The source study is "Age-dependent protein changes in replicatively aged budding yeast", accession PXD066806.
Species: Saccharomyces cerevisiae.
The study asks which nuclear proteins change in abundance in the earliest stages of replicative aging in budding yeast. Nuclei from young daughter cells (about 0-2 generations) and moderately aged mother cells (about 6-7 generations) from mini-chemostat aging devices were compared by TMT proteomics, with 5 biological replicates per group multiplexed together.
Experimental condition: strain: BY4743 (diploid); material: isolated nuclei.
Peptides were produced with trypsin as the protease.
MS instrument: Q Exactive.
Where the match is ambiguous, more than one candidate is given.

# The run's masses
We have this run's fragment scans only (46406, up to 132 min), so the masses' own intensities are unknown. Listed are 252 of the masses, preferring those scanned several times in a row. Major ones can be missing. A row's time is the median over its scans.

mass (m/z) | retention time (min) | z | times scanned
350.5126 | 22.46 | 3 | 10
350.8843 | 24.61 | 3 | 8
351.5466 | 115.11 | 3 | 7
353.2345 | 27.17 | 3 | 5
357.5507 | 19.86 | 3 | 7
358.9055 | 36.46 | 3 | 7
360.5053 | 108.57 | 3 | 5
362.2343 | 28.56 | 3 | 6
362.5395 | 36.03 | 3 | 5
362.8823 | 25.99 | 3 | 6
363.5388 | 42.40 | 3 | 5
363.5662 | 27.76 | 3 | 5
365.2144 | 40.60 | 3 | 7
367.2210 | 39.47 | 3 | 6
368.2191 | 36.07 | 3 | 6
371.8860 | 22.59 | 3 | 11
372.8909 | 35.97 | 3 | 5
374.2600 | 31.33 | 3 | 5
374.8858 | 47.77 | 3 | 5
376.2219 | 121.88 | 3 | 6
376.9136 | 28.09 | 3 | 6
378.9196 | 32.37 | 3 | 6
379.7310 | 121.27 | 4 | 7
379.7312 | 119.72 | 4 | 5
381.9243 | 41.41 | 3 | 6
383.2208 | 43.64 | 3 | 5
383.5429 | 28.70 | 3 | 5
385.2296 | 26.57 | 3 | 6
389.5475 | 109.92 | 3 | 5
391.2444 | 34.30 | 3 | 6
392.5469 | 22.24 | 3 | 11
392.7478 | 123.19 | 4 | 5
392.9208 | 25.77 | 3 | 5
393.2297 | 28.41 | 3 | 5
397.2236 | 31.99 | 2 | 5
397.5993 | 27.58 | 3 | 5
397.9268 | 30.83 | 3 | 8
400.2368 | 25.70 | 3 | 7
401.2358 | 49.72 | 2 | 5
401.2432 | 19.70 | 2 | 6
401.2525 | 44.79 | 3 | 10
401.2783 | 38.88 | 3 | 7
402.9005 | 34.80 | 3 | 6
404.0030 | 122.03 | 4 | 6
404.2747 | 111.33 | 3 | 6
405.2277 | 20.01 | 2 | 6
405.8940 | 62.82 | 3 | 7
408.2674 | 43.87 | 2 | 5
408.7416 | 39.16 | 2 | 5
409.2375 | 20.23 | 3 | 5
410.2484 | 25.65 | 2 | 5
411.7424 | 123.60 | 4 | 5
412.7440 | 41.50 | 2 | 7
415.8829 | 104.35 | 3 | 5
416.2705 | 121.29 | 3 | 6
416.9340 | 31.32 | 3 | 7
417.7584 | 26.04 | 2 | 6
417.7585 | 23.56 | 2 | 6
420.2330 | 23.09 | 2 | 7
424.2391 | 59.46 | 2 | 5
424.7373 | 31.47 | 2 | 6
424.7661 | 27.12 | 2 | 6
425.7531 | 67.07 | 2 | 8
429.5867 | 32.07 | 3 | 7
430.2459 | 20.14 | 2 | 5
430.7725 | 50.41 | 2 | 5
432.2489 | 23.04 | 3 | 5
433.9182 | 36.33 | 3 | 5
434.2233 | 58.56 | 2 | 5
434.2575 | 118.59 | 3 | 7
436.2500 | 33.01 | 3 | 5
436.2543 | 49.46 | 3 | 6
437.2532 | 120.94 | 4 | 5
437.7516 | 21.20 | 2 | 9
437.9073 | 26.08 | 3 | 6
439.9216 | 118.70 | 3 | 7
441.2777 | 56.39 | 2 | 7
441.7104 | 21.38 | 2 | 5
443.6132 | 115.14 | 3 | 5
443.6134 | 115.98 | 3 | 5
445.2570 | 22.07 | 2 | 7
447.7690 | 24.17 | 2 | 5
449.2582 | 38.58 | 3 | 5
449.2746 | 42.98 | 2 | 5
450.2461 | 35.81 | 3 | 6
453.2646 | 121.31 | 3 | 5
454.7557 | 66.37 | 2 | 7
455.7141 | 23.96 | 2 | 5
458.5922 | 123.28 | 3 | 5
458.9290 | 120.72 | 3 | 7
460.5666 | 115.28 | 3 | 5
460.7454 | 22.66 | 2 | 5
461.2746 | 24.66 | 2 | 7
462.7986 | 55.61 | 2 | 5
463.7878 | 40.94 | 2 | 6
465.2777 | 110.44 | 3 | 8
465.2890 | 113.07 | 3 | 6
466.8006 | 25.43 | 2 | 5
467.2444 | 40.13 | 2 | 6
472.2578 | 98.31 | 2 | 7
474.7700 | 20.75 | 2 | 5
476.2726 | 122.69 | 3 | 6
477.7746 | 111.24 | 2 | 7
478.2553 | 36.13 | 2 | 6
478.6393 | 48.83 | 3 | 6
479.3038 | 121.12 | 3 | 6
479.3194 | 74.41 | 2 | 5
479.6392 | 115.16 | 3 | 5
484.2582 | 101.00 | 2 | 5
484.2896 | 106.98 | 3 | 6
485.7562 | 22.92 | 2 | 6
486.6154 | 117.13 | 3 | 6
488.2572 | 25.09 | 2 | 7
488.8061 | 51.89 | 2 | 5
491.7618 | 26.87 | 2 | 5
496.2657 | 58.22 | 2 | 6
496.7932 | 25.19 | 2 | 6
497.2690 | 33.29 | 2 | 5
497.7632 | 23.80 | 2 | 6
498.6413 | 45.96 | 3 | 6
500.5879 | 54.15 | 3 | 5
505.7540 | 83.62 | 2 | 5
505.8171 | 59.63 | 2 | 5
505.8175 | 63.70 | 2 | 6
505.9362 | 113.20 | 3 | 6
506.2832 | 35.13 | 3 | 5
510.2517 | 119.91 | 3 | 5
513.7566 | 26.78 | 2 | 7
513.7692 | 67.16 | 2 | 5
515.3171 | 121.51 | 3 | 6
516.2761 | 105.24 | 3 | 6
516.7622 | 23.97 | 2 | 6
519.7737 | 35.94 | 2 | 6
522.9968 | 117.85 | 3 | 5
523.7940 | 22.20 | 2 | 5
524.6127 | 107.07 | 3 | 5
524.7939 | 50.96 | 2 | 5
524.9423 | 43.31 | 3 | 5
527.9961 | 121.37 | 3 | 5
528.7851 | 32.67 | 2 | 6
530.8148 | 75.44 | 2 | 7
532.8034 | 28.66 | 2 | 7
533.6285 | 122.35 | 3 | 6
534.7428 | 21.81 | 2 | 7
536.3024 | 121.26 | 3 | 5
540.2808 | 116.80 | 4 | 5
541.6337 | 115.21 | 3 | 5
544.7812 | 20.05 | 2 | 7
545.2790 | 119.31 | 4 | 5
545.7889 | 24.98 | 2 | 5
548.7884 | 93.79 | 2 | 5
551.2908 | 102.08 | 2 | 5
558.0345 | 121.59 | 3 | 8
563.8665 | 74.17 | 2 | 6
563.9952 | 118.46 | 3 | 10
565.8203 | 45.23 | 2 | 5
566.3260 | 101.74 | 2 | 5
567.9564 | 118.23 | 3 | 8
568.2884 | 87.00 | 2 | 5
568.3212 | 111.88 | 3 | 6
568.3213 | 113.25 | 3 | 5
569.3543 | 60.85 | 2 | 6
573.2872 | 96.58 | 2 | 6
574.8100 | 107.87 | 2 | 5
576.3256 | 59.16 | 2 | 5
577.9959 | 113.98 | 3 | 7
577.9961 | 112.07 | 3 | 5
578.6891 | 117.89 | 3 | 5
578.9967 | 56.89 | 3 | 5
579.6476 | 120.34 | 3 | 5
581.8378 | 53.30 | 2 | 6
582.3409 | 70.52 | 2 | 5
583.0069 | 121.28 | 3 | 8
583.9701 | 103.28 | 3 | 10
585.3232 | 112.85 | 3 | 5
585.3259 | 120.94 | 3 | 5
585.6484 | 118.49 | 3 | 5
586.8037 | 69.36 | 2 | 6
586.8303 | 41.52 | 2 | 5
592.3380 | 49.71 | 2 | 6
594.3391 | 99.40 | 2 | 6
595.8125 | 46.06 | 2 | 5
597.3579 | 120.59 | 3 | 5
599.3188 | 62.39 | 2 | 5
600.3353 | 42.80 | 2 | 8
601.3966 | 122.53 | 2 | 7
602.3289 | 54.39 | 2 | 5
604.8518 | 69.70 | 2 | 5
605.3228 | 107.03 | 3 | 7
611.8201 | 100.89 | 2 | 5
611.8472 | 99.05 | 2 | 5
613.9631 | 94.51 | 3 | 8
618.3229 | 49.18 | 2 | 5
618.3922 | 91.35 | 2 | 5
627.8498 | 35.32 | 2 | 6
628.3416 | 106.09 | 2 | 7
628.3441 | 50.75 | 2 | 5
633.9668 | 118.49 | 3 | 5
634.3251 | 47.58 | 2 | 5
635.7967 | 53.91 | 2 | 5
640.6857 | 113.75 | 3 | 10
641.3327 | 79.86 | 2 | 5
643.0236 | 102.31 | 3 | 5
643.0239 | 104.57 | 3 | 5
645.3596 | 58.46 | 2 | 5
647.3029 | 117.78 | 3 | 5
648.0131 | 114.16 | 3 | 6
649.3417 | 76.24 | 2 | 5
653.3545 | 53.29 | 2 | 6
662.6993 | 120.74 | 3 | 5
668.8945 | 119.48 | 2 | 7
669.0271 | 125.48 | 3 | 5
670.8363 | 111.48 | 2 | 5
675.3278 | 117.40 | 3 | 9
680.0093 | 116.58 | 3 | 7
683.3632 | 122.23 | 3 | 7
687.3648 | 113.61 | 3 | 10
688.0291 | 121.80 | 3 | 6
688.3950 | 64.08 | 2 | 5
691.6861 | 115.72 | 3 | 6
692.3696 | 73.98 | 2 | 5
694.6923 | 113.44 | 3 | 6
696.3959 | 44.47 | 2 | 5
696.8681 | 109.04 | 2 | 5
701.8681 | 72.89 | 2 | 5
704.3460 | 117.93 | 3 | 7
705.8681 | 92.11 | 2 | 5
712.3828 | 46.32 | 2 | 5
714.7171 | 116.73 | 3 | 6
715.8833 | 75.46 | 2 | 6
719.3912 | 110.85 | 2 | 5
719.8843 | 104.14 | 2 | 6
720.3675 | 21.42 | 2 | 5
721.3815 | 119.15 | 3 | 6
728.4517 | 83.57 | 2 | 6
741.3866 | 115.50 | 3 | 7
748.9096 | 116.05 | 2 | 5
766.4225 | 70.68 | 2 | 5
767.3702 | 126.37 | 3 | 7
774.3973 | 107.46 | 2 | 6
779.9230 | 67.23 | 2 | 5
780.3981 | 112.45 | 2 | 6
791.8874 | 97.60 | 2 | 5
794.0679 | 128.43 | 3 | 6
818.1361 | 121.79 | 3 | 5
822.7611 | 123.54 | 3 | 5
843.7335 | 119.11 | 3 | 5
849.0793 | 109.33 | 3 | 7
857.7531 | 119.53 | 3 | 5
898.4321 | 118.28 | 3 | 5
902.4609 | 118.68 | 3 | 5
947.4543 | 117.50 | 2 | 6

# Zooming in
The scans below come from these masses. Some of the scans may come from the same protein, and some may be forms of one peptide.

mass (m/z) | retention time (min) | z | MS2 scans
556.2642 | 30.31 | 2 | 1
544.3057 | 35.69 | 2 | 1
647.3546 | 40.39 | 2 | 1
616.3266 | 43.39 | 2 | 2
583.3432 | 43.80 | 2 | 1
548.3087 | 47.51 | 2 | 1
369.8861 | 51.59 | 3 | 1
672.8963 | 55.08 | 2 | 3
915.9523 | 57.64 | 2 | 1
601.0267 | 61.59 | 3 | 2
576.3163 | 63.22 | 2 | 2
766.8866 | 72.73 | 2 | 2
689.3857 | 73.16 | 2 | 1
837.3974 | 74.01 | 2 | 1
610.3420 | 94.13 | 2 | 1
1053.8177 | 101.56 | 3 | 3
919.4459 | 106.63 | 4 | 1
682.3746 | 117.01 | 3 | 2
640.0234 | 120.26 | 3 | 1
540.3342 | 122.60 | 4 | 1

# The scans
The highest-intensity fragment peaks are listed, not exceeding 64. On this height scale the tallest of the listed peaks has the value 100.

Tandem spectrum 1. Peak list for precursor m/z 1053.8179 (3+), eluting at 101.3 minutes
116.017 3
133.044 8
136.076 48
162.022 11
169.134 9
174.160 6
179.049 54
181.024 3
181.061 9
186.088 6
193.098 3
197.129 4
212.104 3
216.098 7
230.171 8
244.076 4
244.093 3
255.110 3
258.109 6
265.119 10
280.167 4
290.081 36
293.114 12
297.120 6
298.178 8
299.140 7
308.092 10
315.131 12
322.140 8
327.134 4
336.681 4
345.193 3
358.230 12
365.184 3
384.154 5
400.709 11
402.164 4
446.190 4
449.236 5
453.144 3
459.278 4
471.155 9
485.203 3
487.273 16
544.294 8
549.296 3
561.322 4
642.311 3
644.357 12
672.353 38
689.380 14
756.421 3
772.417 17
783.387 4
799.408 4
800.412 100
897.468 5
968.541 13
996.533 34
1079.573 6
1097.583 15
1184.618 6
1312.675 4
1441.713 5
Ranking:
  (+229.16)-QEGQQPVTSQEGQSVADQIGATGYYEC(+57.02) [99%]
Matched peaks:
* 800.41 = b5
* 179.05 = y1
* 136.08 = imm. Y
* 672.35 = b4
* 290.08 = y2-H2O
* 996.53 = b7
* 772.42 = a5
* 487.27 = b2
* 1097.58 = b8
* 968.54 = a7
* 315.13 = int(EGQ)
* 644.36 = a4
* 293.11 = int(YE)
* 358.23 = b1
* 308.09 = y2
* 265.12 = int(YE-CO)
* 471.16 = y3
* 169.13 = int(PV-CO)
* 544.29 = b3
* 133.04 = imm. C(cam)
* 298.18 = int(PVT)
* 230.17 = whole tag
* 322.14 = int(TGY)
* 216.10 = int(SQ)
* 299.14 = int(YY-CO)
* 1184.62 = b9
* 297.12 = int(EGQ-H2O)
* 258.11 = int(QE)
* 186.09 = int(GQ)
* 1079.57 = b8-H2O
* 384.15 = int(GYY)
* 1441.71 = b11
* 897.47 = b6
* 783.39 = b5-NH3
* 327.13 = int(YY)
* 446.19 = int(TSQE)
* 197.13 = int(PV)
* 1312.68 = b10
* 402.16 = int(SQEG)
* 280.17 = int(PVT-H2O)
* 459.28 = a2
* 642.31 = int(PVTSQE)
* 453.14 = y3-H2O
* 244.09 = int(DQ)
* 485.20 = int(TGYY)

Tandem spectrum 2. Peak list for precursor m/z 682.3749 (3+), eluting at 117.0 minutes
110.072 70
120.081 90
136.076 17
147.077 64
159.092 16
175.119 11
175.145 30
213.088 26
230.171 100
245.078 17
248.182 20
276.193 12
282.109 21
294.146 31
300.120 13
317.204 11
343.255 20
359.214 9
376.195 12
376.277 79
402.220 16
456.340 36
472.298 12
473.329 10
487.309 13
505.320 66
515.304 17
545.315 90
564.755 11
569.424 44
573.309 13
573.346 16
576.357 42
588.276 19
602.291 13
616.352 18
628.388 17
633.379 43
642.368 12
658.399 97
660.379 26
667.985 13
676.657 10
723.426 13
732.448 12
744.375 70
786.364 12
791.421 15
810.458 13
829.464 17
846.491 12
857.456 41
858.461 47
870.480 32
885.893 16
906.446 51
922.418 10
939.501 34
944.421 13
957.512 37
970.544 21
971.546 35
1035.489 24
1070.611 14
Ranking:
  (+229.16)-SIDLPDSLENVQEK(+229.16) [99%]
Matched peaks:
* 230.17 = whole tag
* 658.40 = b4
* 545.32 = b3
* 376.28 = y1
* 505.32 = y2
* 633.38 = y3
* 957.51 = b7
* 939.50 = b7-H2O
* 870.48 = b6
* 282.11 = int(PDS-H2O)
* 616.35 = y3-NH3
* 829.46 = y5-NH3
* 487.31 = y2-H2O
* 300.12 = int(PDS)
* 846.49 = y5
* 732.45 = y4
* 317.20 = b1

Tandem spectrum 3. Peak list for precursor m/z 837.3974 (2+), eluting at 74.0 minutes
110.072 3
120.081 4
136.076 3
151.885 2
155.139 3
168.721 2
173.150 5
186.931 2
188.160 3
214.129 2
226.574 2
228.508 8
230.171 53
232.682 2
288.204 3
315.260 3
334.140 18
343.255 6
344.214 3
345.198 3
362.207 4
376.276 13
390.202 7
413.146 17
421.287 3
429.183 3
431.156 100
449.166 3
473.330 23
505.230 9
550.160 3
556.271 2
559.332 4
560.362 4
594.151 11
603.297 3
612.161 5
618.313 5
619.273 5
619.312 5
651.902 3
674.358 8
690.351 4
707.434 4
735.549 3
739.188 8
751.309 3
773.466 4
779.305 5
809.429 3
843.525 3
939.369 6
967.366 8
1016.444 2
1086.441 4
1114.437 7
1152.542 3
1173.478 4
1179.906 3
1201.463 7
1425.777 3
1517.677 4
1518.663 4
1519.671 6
Ranking:
  (+229.16)-C(+57.02)DNC(+57.02)GMFSPK(+229.16) [99%]
Matched peaks:
* 230.17 = whole tag
* 473.33 = y2
* 376.28 = y1
* 505.23 = b2
* 967.37 = b6
* 1114.44 = b7
* 1201.46 = b8
* 390.20 = b1
* 939.37 = a6
* 619.27 = b3
* 779.31 = b4
* 707.43 = y4
* 1086.44 = a7
* 362.21 = a1
* 560.36 = y3
* 120.08 = imm. F
* 1173.48 = a8
* 751.31 = a4
* 1152.54 = y8-NH3

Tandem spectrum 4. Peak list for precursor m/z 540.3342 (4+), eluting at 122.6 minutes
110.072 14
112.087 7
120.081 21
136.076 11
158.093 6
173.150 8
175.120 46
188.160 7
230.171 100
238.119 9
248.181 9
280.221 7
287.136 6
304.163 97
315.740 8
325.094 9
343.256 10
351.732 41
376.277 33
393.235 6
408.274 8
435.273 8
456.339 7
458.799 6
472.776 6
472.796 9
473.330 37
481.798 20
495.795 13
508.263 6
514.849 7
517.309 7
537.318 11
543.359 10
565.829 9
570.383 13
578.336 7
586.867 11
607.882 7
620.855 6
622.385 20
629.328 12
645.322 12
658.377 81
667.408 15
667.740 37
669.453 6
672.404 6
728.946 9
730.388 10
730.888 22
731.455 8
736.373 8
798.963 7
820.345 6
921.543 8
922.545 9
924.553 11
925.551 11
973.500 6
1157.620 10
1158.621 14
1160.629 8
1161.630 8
Ranking:
  (+229.16)-K(+229.16)DLEEGPTK(+229.16)PK(+229.16) [99%]
Matched peaks:
* 230.17 = whole tag
* 351.73 = b2²⁺
* 473.33 = y2
* 376.28 = y1
* 537.32 = b5²⁺
* 543.36 = y6²⁺
* 565.83 = b6²⁺
* 472.80 = b4²⁺
* 728.95 = y9²⁺
* 408.27 = b3²⁺
* 514.85 = y5²⁺
* 607.88 = y7²⁺
* 672.40 = y8²⁺

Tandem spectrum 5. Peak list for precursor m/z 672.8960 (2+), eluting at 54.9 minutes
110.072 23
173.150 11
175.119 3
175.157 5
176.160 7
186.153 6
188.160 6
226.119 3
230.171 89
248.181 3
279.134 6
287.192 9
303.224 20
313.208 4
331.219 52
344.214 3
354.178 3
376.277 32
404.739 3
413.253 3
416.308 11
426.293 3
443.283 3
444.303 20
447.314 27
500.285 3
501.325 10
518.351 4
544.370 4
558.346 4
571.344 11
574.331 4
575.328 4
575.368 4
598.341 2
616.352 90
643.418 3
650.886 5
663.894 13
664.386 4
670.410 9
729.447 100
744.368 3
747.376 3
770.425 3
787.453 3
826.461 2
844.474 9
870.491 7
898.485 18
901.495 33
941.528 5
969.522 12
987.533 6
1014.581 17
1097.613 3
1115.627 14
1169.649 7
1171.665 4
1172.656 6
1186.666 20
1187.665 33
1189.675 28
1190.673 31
Ranking:
  (+229.16)-TIGDGPQAK(+229.16) [98%]
Matched peaks:
* 729.45 = y5
* 616.35 = b4
* 230.17 = whole tag
* 331.22 = b1
* 901.50 = y7
* 376.28 = y1
* 447.31 = y2
* 303.22 = a1
* 444.30 = b2
* 898.49 = b7
* 1014.58 = y8
* 663.89 = precursor-H2O²⁺
* 969.52 = b8
* 416.31 = a2
* 501.33 = b3
* 844.47 = y6
* 870.49 = a7
* 941.53 = a8
* 575.37 = y3
* 558.35 = y3-NH3
* 664.39 = precursor-NH3²⁺
* 426.29 = b2-H2O
* 226.12 = int(PQ)
* 354.18 = int(GPQA)
* 770.43 = b6
* 826.46 = y6-H2O
* 598.34 = b4-H2O

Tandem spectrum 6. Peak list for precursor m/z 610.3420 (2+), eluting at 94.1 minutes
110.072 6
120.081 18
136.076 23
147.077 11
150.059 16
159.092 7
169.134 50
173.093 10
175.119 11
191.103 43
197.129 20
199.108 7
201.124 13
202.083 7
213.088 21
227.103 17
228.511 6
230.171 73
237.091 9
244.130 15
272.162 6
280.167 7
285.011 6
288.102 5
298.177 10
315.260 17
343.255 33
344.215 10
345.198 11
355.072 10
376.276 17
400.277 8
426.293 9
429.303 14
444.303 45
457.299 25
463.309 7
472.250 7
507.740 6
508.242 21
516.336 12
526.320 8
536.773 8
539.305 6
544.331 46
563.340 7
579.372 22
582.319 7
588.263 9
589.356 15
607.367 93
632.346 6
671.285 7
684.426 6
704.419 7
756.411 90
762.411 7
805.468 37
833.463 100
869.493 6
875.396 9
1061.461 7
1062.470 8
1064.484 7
Ranking:
  (+229.16)-LTYPEPVTA [99%]
Matched peaks:
* 833.46 = b5
* 607.37 = b3
* 230.17 = whole tag
* 444.30 = b2
* 191.10 = y2
* 805.47 = a5
* 343.26 = b1
* 136.08 = imm. Y
* 579.37 = a3
* 315.26 = a1
* 589.36 = b3-H2O
* 173.09 = y2-H2O
* 298.18 = int(PVT)
* 426.29 = b2-H2O
* 280.17 = int(PVT-H2O)
* 704.42 = b4
* 272.16 = y3-H2O

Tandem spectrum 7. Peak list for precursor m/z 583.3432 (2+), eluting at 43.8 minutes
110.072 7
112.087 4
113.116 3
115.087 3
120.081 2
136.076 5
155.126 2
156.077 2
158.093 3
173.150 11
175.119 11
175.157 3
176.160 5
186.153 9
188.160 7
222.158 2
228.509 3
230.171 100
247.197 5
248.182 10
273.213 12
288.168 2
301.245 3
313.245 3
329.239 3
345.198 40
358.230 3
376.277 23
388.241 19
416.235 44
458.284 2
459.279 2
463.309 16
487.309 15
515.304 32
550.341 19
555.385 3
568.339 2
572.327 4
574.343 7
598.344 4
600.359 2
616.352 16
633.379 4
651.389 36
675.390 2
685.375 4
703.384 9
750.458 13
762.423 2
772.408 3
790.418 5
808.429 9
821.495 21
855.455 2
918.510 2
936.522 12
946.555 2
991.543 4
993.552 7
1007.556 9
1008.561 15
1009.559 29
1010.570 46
Ranking:
  (+229.16)-DAVTSSK(+229.16) [99%]
Matched peaks:
* 230.17 = whole tag
* 416.24 = b2
* 345.20 = b1
* 651.39 = y4
* 515.30 = b3
* 376.28 = y1
* 821.50 = y6
* 550.34 = y3
* 388.24 = a2
* 616.35 = b4
* 463.31 = y2
* 487.31 = a3
* 750.46 = y5
* 703.38 = b5
* 574.34 = precursor-H2O²⁺
* 790.42 = b6
* 598.34 = b4-H2O
* 633.38 = y4-H2O
* 685.38 = b5-H2O
* 772.41 = b6-H2O
* 762.42 = a6
* 675.39 = a5

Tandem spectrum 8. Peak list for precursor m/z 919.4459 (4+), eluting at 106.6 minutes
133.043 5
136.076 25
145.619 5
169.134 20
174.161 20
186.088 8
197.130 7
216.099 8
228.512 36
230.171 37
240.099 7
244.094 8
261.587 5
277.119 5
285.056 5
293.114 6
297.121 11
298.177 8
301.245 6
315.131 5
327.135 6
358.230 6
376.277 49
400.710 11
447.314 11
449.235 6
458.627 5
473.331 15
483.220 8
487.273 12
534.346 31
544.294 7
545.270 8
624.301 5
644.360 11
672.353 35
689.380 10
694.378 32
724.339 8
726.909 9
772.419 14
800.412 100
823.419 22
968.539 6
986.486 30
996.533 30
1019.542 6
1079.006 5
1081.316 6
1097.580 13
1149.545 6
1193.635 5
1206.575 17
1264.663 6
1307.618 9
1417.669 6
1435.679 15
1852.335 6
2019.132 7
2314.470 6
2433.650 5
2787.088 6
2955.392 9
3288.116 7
Relative to scan 1, this peptide measures about 515.32 Da heavier. The peaks in common include that scan's b1, b2, b3, b4, b5, b7 and b8. Moved by the same mass: scan 1's y1 to 694.38 (y4 here), y2 to 823.42 (y5 here), y3 to 986.49 (y6 here).
Ranking:
  (+229.16)-QEGQQPVTSQEGQSVADQIGATGYYEC(+57.02)SAK(+229.16) [99%]
Matched peaks:
* 800.41 = b5
* 376.28 = y1
* 230.17 = whole tag
* 672.35 = b4
* 694.38 = y4
* 534.35 = y3
* 986.49 = y6
* 996.53 = b7
* 136.08 = imm. Y
* 823.42 = y5
* 169.13 = int(PV-CO)
* 1206.58 = y8
* 1435.68 = y11
* 772.42 = a5
* 1097.58 = b8
* 487.27 = b2
* 447.31 = y2
* 297.12 = int(EGQ-H2O)
* 644.36 = a4
* 1307.62 = y9
* 244.09 = int(DQ)
* 298.18 = int(PVT)
* 216.10 = int(SQ)
* 186.09 = int(GQ)
* 197.13 = int(PV)
* 544.29 = b3
* 968.54 = a7
* 1417.67 = y11-H2O
* 327.14 = int(YY)
* 1149.55 = y7
* 293.11 = int(YE)
* 358.23 = b1
* 315.13 = int(EGQ)
* 133.04 = imm. C(cam)

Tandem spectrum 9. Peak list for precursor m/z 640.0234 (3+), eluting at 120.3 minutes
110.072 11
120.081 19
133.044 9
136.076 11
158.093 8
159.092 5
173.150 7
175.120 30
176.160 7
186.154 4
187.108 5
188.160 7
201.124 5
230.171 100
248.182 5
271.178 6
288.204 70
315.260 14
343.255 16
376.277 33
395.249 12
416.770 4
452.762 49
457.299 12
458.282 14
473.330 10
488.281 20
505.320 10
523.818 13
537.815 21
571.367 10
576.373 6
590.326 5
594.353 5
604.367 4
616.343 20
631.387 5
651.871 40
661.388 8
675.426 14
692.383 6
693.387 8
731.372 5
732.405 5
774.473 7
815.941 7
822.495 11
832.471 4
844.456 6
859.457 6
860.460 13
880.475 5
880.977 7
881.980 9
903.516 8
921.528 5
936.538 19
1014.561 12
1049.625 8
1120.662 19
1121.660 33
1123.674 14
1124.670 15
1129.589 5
Ranking:
  (+229.16)-SK(+229.16)DDAVIDVNDLR [99%]
Matched peaks:
* 230.17 = whole tag
* 288.20 = y2
* 452.76 = b4²⁺
* 651.87 = b8²⁺
* 175.12 = y1
* 537.82 = b6²⁺
* 616.34 = y5
* 488.28 = b5²⁺
* 395.25 = b3²⁺
* 1014.56 = y9
* 158.09 = y1-NH3
* 815.94 = b11²⁺
* 844.46 = y7
* 271.18 = y2-NH3
* 1129.59 = y10
* 594.35 = b7²⁺
* 731.37 = y6

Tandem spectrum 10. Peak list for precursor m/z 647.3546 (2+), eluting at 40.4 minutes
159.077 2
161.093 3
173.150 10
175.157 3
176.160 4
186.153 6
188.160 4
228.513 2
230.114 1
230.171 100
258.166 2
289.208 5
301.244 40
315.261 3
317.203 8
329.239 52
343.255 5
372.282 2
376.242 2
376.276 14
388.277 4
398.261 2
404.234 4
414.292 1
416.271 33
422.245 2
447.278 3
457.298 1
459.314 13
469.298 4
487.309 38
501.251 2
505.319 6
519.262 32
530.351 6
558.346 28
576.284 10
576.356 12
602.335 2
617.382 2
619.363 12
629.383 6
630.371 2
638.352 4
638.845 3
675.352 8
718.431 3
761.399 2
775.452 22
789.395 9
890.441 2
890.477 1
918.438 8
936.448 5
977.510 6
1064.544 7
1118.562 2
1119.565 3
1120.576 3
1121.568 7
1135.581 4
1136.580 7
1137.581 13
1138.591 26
Ranking:
  (+229.16)-SSDGVNEK(+229.16) [99%]
Matched peaks:
* 230.17 = whole tag
* 487.31 = y2-H2O
* 519.26 = b3
* 775.45 = y5
* 376.28 = y1
* 619.36 = y3
* 576.28 = b4
* 789.40 = b6
* 675.35 = b5
* 317.20 = b1
* 918.44 = b7
* 977.51 = y7
* 505.32 = y2
* 289.21 = a1
* 638.35 = precursor-H2O²⁺
* 404.23 = b2
* 718.43 = y4
* 638.85 = precursor-NH3²⁺
* 376.24 = a2
* 890.44 = a7
* 602.34 = y3-NH3
* 501.25 = b3-H2O
* 761.40 = a6
* 890.48 = y6

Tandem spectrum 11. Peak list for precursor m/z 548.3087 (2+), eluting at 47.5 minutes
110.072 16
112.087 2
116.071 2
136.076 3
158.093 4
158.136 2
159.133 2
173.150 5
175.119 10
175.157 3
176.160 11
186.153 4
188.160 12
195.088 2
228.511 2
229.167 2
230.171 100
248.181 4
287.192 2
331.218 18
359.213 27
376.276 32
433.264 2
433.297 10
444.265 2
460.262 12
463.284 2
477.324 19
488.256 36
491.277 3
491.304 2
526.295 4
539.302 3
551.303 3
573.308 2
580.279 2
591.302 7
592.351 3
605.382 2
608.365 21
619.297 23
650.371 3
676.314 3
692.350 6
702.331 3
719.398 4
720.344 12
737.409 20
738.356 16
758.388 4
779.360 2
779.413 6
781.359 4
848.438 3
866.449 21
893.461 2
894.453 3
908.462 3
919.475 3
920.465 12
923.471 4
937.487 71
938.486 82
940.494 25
Ranking:
  (+229.16)-TYGVEAAR [90%]
Matched peaks:
* 230.17 = whole tag
* 331.22 = b1
* 175.12 = y1
* 779.41 = b5
* 158.09 = y1-NH3
* 551.30 = b3
* 650.37 = b4
* 539.30 = precursor-H2O²⁺
* 136.08 = imm. Y
* 112.09 = imm. R-NH3

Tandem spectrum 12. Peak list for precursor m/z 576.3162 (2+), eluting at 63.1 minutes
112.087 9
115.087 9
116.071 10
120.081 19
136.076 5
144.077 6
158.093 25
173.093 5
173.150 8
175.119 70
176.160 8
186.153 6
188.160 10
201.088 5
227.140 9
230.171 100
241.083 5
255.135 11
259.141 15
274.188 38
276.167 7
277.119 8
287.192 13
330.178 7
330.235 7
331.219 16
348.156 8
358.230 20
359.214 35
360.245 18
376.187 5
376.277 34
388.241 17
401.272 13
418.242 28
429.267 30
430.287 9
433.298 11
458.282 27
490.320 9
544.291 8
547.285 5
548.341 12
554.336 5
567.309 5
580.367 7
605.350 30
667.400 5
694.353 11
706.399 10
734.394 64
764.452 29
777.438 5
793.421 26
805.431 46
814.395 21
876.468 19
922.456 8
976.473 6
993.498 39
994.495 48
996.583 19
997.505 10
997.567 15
Ranking:
  (+229.16)-EVFEAATR [99%]
Matched peaks:
* 230.17 = whole tag
* 175.12 = y1
* 734.39 = b4
* 805.43 = b5
* 359.21 = b1
* 605.35 = b3
* 418.24 = y4
* 458.28 = b2
* 793.42 = y7
* 158.09 = y1-NH3
* 120.08 = imm. F
* 876.47 = b6
* 331.22 = a1
* 259.14 = y2-NH3
* 694.35 = y6
* 706.40 = a4
* 112.09 = imm. R-NH3
* 430.29 = a2
* 348.16 = int(FEA)
* 277.12 = int(FE)
* 330.18 = y3-NH3
* 276.17 = y2
* 201.09 = int(EA)
* 777.44 = a5
* 173.09 = int(AT)
* 547.29 = y5
* 376.19 = int(VFE)
* 567.31 = precursor-H2O²⁺

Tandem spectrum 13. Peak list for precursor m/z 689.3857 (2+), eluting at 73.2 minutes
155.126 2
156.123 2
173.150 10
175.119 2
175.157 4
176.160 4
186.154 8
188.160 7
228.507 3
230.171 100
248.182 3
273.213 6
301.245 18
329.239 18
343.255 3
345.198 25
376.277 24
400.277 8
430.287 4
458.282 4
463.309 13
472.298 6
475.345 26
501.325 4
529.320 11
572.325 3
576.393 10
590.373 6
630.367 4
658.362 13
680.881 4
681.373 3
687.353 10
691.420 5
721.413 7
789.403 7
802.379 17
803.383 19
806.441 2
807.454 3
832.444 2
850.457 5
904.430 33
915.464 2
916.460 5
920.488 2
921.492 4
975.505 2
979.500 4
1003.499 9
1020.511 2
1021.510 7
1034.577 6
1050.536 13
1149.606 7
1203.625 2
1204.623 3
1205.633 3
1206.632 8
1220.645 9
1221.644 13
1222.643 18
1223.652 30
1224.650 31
Ranking:
  (+229.16)-DLNDDLSK(+229.16) [99%]
Matched peaks:
* 230.17 = whole tag
* 345.20 = b1
* 376.28 = y1
* 802.38 = b5
* 463.31 = y2
* 576.39 = y3
* 687.35 = b4
* 691.42 = y4
* 458.28 = b2
* 430.29 = a2
* 572.33 = b3
* 806.44 = y5
* 920.49 = y6
* 915.46 = b6

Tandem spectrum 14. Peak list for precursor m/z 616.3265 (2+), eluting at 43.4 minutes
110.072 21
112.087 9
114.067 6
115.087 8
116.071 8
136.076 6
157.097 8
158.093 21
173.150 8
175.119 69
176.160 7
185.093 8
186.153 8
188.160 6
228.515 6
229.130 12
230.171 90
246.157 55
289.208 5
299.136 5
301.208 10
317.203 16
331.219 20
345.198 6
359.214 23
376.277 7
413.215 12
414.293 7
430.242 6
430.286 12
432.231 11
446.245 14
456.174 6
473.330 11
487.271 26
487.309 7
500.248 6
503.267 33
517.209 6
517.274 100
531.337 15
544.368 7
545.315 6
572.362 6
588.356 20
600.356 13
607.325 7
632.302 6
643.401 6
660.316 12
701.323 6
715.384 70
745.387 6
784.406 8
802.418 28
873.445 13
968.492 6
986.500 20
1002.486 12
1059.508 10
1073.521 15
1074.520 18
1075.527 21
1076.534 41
Ranking:
  (+229.16)-EQLDSPSAR [99%]
Matched peaks:
* 517.27 = y5
* 230.17 = whole tag
* 715.38 = b4
* 175.12 = y1
* 246.16 = y2
* 802.42 = b5
* 487.27 = b2
* 359.21 = b1
* 158.09 = y1-NH3
* 331.22 = a1
* 986.50 = b7
* 873.45 = y8
* 600.36 = b3
* 413.22 = y4-NH3
* 229.13 = y2-NH3
* 112.09 = imm. R-NH3
* 157.10 = int(SP-CO)
* 185.09 = int(SP)
* 784.41 = b5-H2O
* 607.33 = precursor-H2O²⁺
* 745.39 = y7
* 632.30 = y6
* 430.24 = y4
* 968.49 = b7-H2O
* 500.25 = y5-NH3
* 572.36 = a3

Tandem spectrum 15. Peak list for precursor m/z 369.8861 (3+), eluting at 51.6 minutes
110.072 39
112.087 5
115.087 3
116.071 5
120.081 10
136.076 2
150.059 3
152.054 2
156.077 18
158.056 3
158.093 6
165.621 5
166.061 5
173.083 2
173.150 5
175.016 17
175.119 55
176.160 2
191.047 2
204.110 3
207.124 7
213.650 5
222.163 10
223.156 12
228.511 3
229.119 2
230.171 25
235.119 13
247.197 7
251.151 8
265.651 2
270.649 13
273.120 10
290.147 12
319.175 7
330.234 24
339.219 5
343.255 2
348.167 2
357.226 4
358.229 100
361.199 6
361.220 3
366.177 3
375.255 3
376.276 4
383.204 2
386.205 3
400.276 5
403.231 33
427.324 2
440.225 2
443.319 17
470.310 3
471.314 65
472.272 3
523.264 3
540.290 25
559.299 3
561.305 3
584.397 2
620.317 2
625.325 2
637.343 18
Ranking:
  (+229.16)-QIPHIDR [99%]
Matched peaks:
* 358.23 = b1
* 471.31 = b2
* 175.12 = y1
* 110.07 = imm. H
* 403.23 = y3
* 540.29 = y4
* 230.17 = whole tag
* 330.23 = a1
* 637.34 = y5
* 443.32 = a2
* 235.12 = int(PH)
* 270.65 = y4²⁺
* 290.15 = y2
* 223.16 = int(HI-CO)
* 273.12 = y2-NH3
* 251.15 = int(HI)
* 207.12 = int(PH-CO)
* 319.18 = y5²⁺
* 158.09 = y1-NH3
* 112.09 = imm. R-NH3
* 386.21 = y3-NH3
* 523.26 = y4-NH3
* 366.18 = int(HID)
* 620.32 = y5-NH3
* 229.12 = int(ID)

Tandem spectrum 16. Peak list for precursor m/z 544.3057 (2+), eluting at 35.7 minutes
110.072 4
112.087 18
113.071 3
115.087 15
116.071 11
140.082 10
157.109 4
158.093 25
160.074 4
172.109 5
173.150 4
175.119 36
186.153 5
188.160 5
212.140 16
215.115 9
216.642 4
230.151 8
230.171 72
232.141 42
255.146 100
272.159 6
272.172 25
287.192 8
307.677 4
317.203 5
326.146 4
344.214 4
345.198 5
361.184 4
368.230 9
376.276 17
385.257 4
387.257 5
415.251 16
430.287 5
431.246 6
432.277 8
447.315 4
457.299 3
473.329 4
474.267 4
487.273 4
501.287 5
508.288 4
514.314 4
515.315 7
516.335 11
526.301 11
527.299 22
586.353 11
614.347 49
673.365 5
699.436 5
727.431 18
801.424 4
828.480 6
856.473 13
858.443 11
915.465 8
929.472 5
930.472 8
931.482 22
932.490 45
Ranking:
  (+229.16)-GQQALEGR [99%]
Matched peaks:
* 230.17 = whole tag
* 614.35 = b4
* 232.14 = y2
* 175.12 = y1
* 158.09 = y1-NH3
* 527.30 = y5-H2O
* 727.43 = b5
* 112.09 = imm. R-NH3
* 415.25 = b2
* 856.47 = b6
* 586.35 = a4
* 215.12 = y2-NH3
* 287.19 = b1
* 515.32 = a3
* 828.48 = a6
* 387.26 = a2
* 699.44 = a5
* 673.37 = y6
* 157.11 = y1-H2O
* 361.18 = y3
* 801.42 = y7
* 474.27 = y4

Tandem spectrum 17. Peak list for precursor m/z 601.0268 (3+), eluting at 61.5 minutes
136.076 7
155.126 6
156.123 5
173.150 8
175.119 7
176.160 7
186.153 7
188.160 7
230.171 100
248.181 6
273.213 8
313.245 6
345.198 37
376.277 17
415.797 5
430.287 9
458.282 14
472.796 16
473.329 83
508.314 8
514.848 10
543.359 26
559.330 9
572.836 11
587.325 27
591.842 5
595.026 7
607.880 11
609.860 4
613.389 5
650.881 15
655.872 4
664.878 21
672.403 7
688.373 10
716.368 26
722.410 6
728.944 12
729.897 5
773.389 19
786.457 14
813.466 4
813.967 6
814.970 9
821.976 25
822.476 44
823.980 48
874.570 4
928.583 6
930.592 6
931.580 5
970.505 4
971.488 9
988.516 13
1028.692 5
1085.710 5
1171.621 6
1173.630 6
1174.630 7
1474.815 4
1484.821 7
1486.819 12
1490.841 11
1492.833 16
Against scan 4, this peptide measures about 357.25 Da lighter. The peaks in common include that scan's y1, y2, y5²⁺, y6²⁺, y7²⁺, y8²⁺ and y9²⁺.
Ranking:
  (+229.16)-DLEEGPTK(+229.16)PK(+229.16) [99%]
Matched peaks:
* 230.17 = whole tag
* 473.33 = y2
* 345.20 = b1
* 587.33 = b3
* 716.37 = b4
* 543.36 = y6²⁺
* 664.88 = b8²⁺
* 773.39 = b5
* 376.28 = y1
* 458.28 = b2
* 728.94 = y9²⁺
* 607.88 = y7²⁺
* 514.85 = y5²⁺
* 688.37 = a4
* 971.49 = b7
* 559.33 = a3
* 430.29 = a2
* 672.40 = y8²⁺
* 595.03 = precursor-H2O³⁺
* 613.39 = int(GPTK(+229.16))
* 415.80 = y3²⁺
* 1085.71 = y6
* 1028.69 = y5
* 655.87 = b8-H2O²⁺

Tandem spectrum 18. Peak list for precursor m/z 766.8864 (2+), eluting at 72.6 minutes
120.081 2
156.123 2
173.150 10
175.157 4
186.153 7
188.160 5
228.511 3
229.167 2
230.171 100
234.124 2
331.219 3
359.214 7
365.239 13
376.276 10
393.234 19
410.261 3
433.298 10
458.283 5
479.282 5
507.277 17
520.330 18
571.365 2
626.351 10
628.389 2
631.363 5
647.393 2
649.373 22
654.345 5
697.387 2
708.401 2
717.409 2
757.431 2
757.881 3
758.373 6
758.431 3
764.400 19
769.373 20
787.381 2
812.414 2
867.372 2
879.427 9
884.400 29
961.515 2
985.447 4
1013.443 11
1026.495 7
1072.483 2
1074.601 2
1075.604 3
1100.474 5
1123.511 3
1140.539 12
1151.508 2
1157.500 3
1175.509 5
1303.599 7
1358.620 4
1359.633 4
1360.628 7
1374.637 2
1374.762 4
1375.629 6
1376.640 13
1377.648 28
Ranking:
  (+229.16)-YNFDDESGK(+229.16) [99%]
Matched peaks:
* 230.17 = whole tag
* 884.40 = b5
* 649.37 = y4
* 769.37 = b4
* 764.40 = y5
* 393.23 = b1
* 520.33 = y3
* 507.28 = b2
* 365.24 = a1
* 1140.54 = y8
* 1013.44 = b6
* 626.35 = a3
* 433.30 = y2
* 376.28 = y1
* 879.43 = y6
* 1026.50 = y7
* 758.37 = precursor-NH3²⁺
* 479.28 = a2
* 654.35 = b3
* 1100.47 = b7
* 631.36 = y4-H2O
* 985.45 = a6
* 1123.51 = y8-NH3
* 757.88 = precursor-H2O²⁺
* 1157.50 = b8
* 1072.48 = a7
* 867.37 = b5-NH3
* 120.08 = imm. F

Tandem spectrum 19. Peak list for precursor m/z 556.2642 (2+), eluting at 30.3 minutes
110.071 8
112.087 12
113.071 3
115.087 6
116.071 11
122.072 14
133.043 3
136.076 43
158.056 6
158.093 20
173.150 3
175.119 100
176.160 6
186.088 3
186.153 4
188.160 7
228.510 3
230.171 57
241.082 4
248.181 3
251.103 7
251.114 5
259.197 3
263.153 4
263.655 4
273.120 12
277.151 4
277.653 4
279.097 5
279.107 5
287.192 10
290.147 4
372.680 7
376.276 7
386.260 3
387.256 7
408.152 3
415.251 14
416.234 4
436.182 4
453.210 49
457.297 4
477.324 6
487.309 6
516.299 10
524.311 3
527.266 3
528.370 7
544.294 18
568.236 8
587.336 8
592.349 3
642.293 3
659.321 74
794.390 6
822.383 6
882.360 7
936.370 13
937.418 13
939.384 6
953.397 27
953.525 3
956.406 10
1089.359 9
Ranking:
  (+229.16)-GQEDYDR [99%]
Matched peaks:
* 175.12 = y1
* 659.32 = b4
* 230.17 = whole tag
* 453.21 = y3
* 136.08 = imm. Y
* 158.09 = y1-NH3
* 544.29 = b3
* 415.25 = b2
* 937.42 = b6
* 273.12 = y2-NH3
* 112.09 = imm. R-NH3
* 516.30 = a3
* 287.19 = b1
* 568.24 = y4
* 387.26 = a2
* 251.10 = int(DY-CO)
* 822.38 = b5
* 794.39 = a5
* 279.10 = int(DY)
* 290.15 = y2
* 436.18 = y3-NH3
* 642.29 = b4-NH3
* 527.27 = b3-NH3
* 259.20 = a1

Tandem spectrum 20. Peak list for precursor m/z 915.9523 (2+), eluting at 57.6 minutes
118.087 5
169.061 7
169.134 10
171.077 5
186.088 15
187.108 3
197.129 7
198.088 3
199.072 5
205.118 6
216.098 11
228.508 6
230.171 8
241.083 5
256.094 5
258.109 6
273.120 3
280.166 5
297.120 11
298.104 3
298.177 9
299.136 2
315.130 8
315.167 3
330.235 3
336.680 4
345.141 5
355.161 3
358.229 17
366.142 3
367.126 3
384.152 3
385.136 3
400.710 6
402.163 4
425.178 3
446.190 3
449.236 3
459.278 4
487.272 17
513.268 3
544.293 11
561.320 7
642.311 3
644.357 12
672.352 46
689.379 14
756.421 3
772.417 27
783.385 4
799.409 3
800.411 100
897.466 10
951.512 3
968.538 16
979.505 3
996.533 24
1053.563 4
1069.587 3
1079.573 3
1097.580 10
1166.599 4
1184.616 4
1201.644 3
Against scan 1, the neutral mass is about 1328.54 Da lighter. Shared peaks include that scan's b2, b3, b4, b5, b6, b7, b8 and b9.
Ranking:
  (+229.16)-QEGQQPVTSQEGQSV [99%]
Matched peaks:
* 800.41 = b5
* 672.35 = b4
* 772.42 = a5
* 996.53 = b7
* 358.23 = b1
* 487.27 = b2
* 968.54 = a7
* 186.09 = int(GQ)
* 644.36 = a4
* 216.10 = int(SQ)
* 544.29 = b3
* 297.12 = int(EGQ-H2O)
* 169.13 = int(PV-CO)
* 897.47 = b6
* 1097.58 = b8
* 298.18 = int(PVT)
* 230.17 = whole tag
* 315.13 = int(EGQ)
* 197.13 = int(PV)
* 205.12 = y2
* 258.11 = int(QE)
* 280.17 = int(PVT-H2O)
* 118.09 = y1
* 345.14 = int(SQE)
* 783.39 = b5-NH3
* 1184.62 = b9
* 1166.60 = b9-H2O
* 402.16 = int(SQEG)
* 459.28 = a2
* 198.09 = int(SQ-H2O)
* 446.19 = int(TSQE)
* 1069.59 = a8
* 273.12 = int(GQS)
* 315.17 = y3-H2O
* 187.11 = y2-H2O
* 330.24 = a1
* 642.31 = int(PVTSQE)
* 1079.57 = b8-H2O
* 979.51 = b7-NH3
* 513.27 = int(PVTSQ)

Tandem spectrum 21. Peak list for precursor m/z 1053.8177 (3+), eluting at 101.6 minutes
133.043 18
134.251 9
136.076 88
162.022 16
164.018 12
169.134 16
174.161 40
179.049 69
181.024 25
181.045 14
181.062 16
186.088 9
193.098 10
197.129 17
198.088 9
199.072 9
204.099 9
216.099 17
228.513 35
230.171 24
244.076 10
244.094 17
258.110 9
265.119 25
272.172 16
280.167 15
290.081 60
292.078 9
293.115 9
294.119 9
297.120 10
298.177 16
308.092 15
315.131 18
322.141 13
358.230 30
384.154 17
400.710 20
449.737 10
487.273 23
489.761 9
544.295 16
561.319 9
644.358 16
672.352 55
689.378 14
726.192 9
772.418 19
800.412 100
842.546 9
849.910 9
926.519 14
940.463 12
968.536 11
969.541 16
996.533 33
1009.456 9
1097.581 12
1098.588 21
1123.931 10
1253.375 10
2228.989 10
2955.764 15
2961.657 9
The same precursor as scan 1 and at about the same time. Recurring here: that scan's b2, b3, b4, b5, b7, b8, y1 and y2.
Ranking:
  (+229.16)-QEGQQPVTSQEGQSVADQIGATGYYEC(+57.02) [90%]
Matched peaks:
* 800.41 = b5
* 136.08 = imm. Y
* 179.05 = y1
* 290.08 = y2-H2O
* 672.35 = b4
* 996.53 = b7
* 358.23 = b1
* 230.17 = whole tag
* 487.27 = b2
* 772.42 = a5
* 315.13 = int(EGQ)
* 133.04 = imm. C(cam)
* 384.15 = int(GYY)
* 544.30 = b3
* 644.36 = a4
* 298.18 = int(PVT)
* 280.17 = int(PVT-H2O)
* 308.09 = y2
* 322.14 = int(TGY)
* 1097.58 = b8
* 968.54 = a7
* 297.12 = int(EGQ-H2O)

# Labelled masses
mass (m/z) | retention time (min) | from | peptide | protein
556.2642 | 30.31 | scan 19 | (+229.16)-GQEDYDR | RHO1 (or a close relative)
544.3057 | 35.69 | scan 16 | (+229.16)-GQQALEGR | RPA190
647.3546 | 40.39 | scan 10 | (+229.16)-SSDGVNEK(+229.16) | RPA190
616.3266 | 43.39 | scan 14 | (+229.16)-EQLDSPSAR | RPA190
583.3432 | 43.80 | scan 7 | (+229.16)-DAVTSSK(+229.16) | RPA190
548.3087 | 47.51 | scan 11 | (+229.16)-TYGVEAAR | RPA190
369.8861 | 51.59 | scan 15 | (+229.16)-QIPHIDR | RPA190
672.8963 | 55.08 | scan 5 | (+229.16)-TIGDGPQAK(+229.16) | FPR3
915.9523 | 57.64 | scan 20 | (+229.16)-QEGQQPVTSQEGQSV | RHO1
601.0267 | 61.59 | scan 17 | (+229.16)-DLEEGPTK(+229.16)PK(+229.16) | FPR3
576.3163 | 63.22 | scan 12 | (+229.16)-EVFEAATR | RHO1
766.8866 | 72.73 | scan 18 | (+229.16)-YNFDDESGK(+229.16) | RPA190
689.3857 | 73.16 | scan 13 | (+229.16)-DLNDDLSK(+229.16) | RPA190
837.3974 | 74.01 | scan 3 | (+229.16)-C(+57.02)DNC(+57.02)GMFSPK(+229.16) | RPA190
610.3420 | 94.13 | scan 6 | (+229.16)-LTYPEPVTA | RPA190
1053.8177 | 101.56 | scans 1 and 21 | (+229.16)-QEGQQPVTSQEGQSVADQIGATGYYEC(+57.02) | RHO1
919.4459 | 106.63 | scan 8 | (+229.16)-QEGQQPVTSQEGQSVADQIGATGYYEC(+57.02)SAK(+229.16) | RHO1
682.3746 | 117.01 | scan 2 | (+229.16)-SIDLPDSLENVQEK(+229.16) | RHO1
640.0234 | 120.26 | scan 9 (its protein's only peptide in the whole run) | (+229.16)-SK(+229.16)DDAVIDVNDLR | SPC3 (rests on one peptide)
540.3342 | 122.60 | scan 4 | (+229.16)-K(+229.16)DLEEGPTK(+229.16)PK(+229.16) | FPR3

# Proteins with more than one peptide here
- Scans 1, 2, 8, 12, 19, 20 and 21: 6 peptides of GTP-binding protein RHO1 (RHO1, P06780). These scans cover residues 67-73, 90-103, 138-167 and 174-181 of its 209 residues. 1 of the peptides could also come from a close relative.
- Scans 3, 6, 7, 10, 11, 13, 14, 15, 16 and 18: 10 peptides of DNA-directed RNA polymerase I subunit RPA190 (RPA190, P10964). These scans cover residues 233-242, 398-405, 505-513, 893-899, 948-955, 1157-1164, 1460-1468, 1500-1506, 1552-1559 and 1632-1640 of its 1664 residues.
- Scans 4, 5 and 17: 3 peptides of Peptidyl-prolyl cis-trans isomerase (FPR3, P38911). These scans cover residues 279-289 and 314-322 of its 411 residues.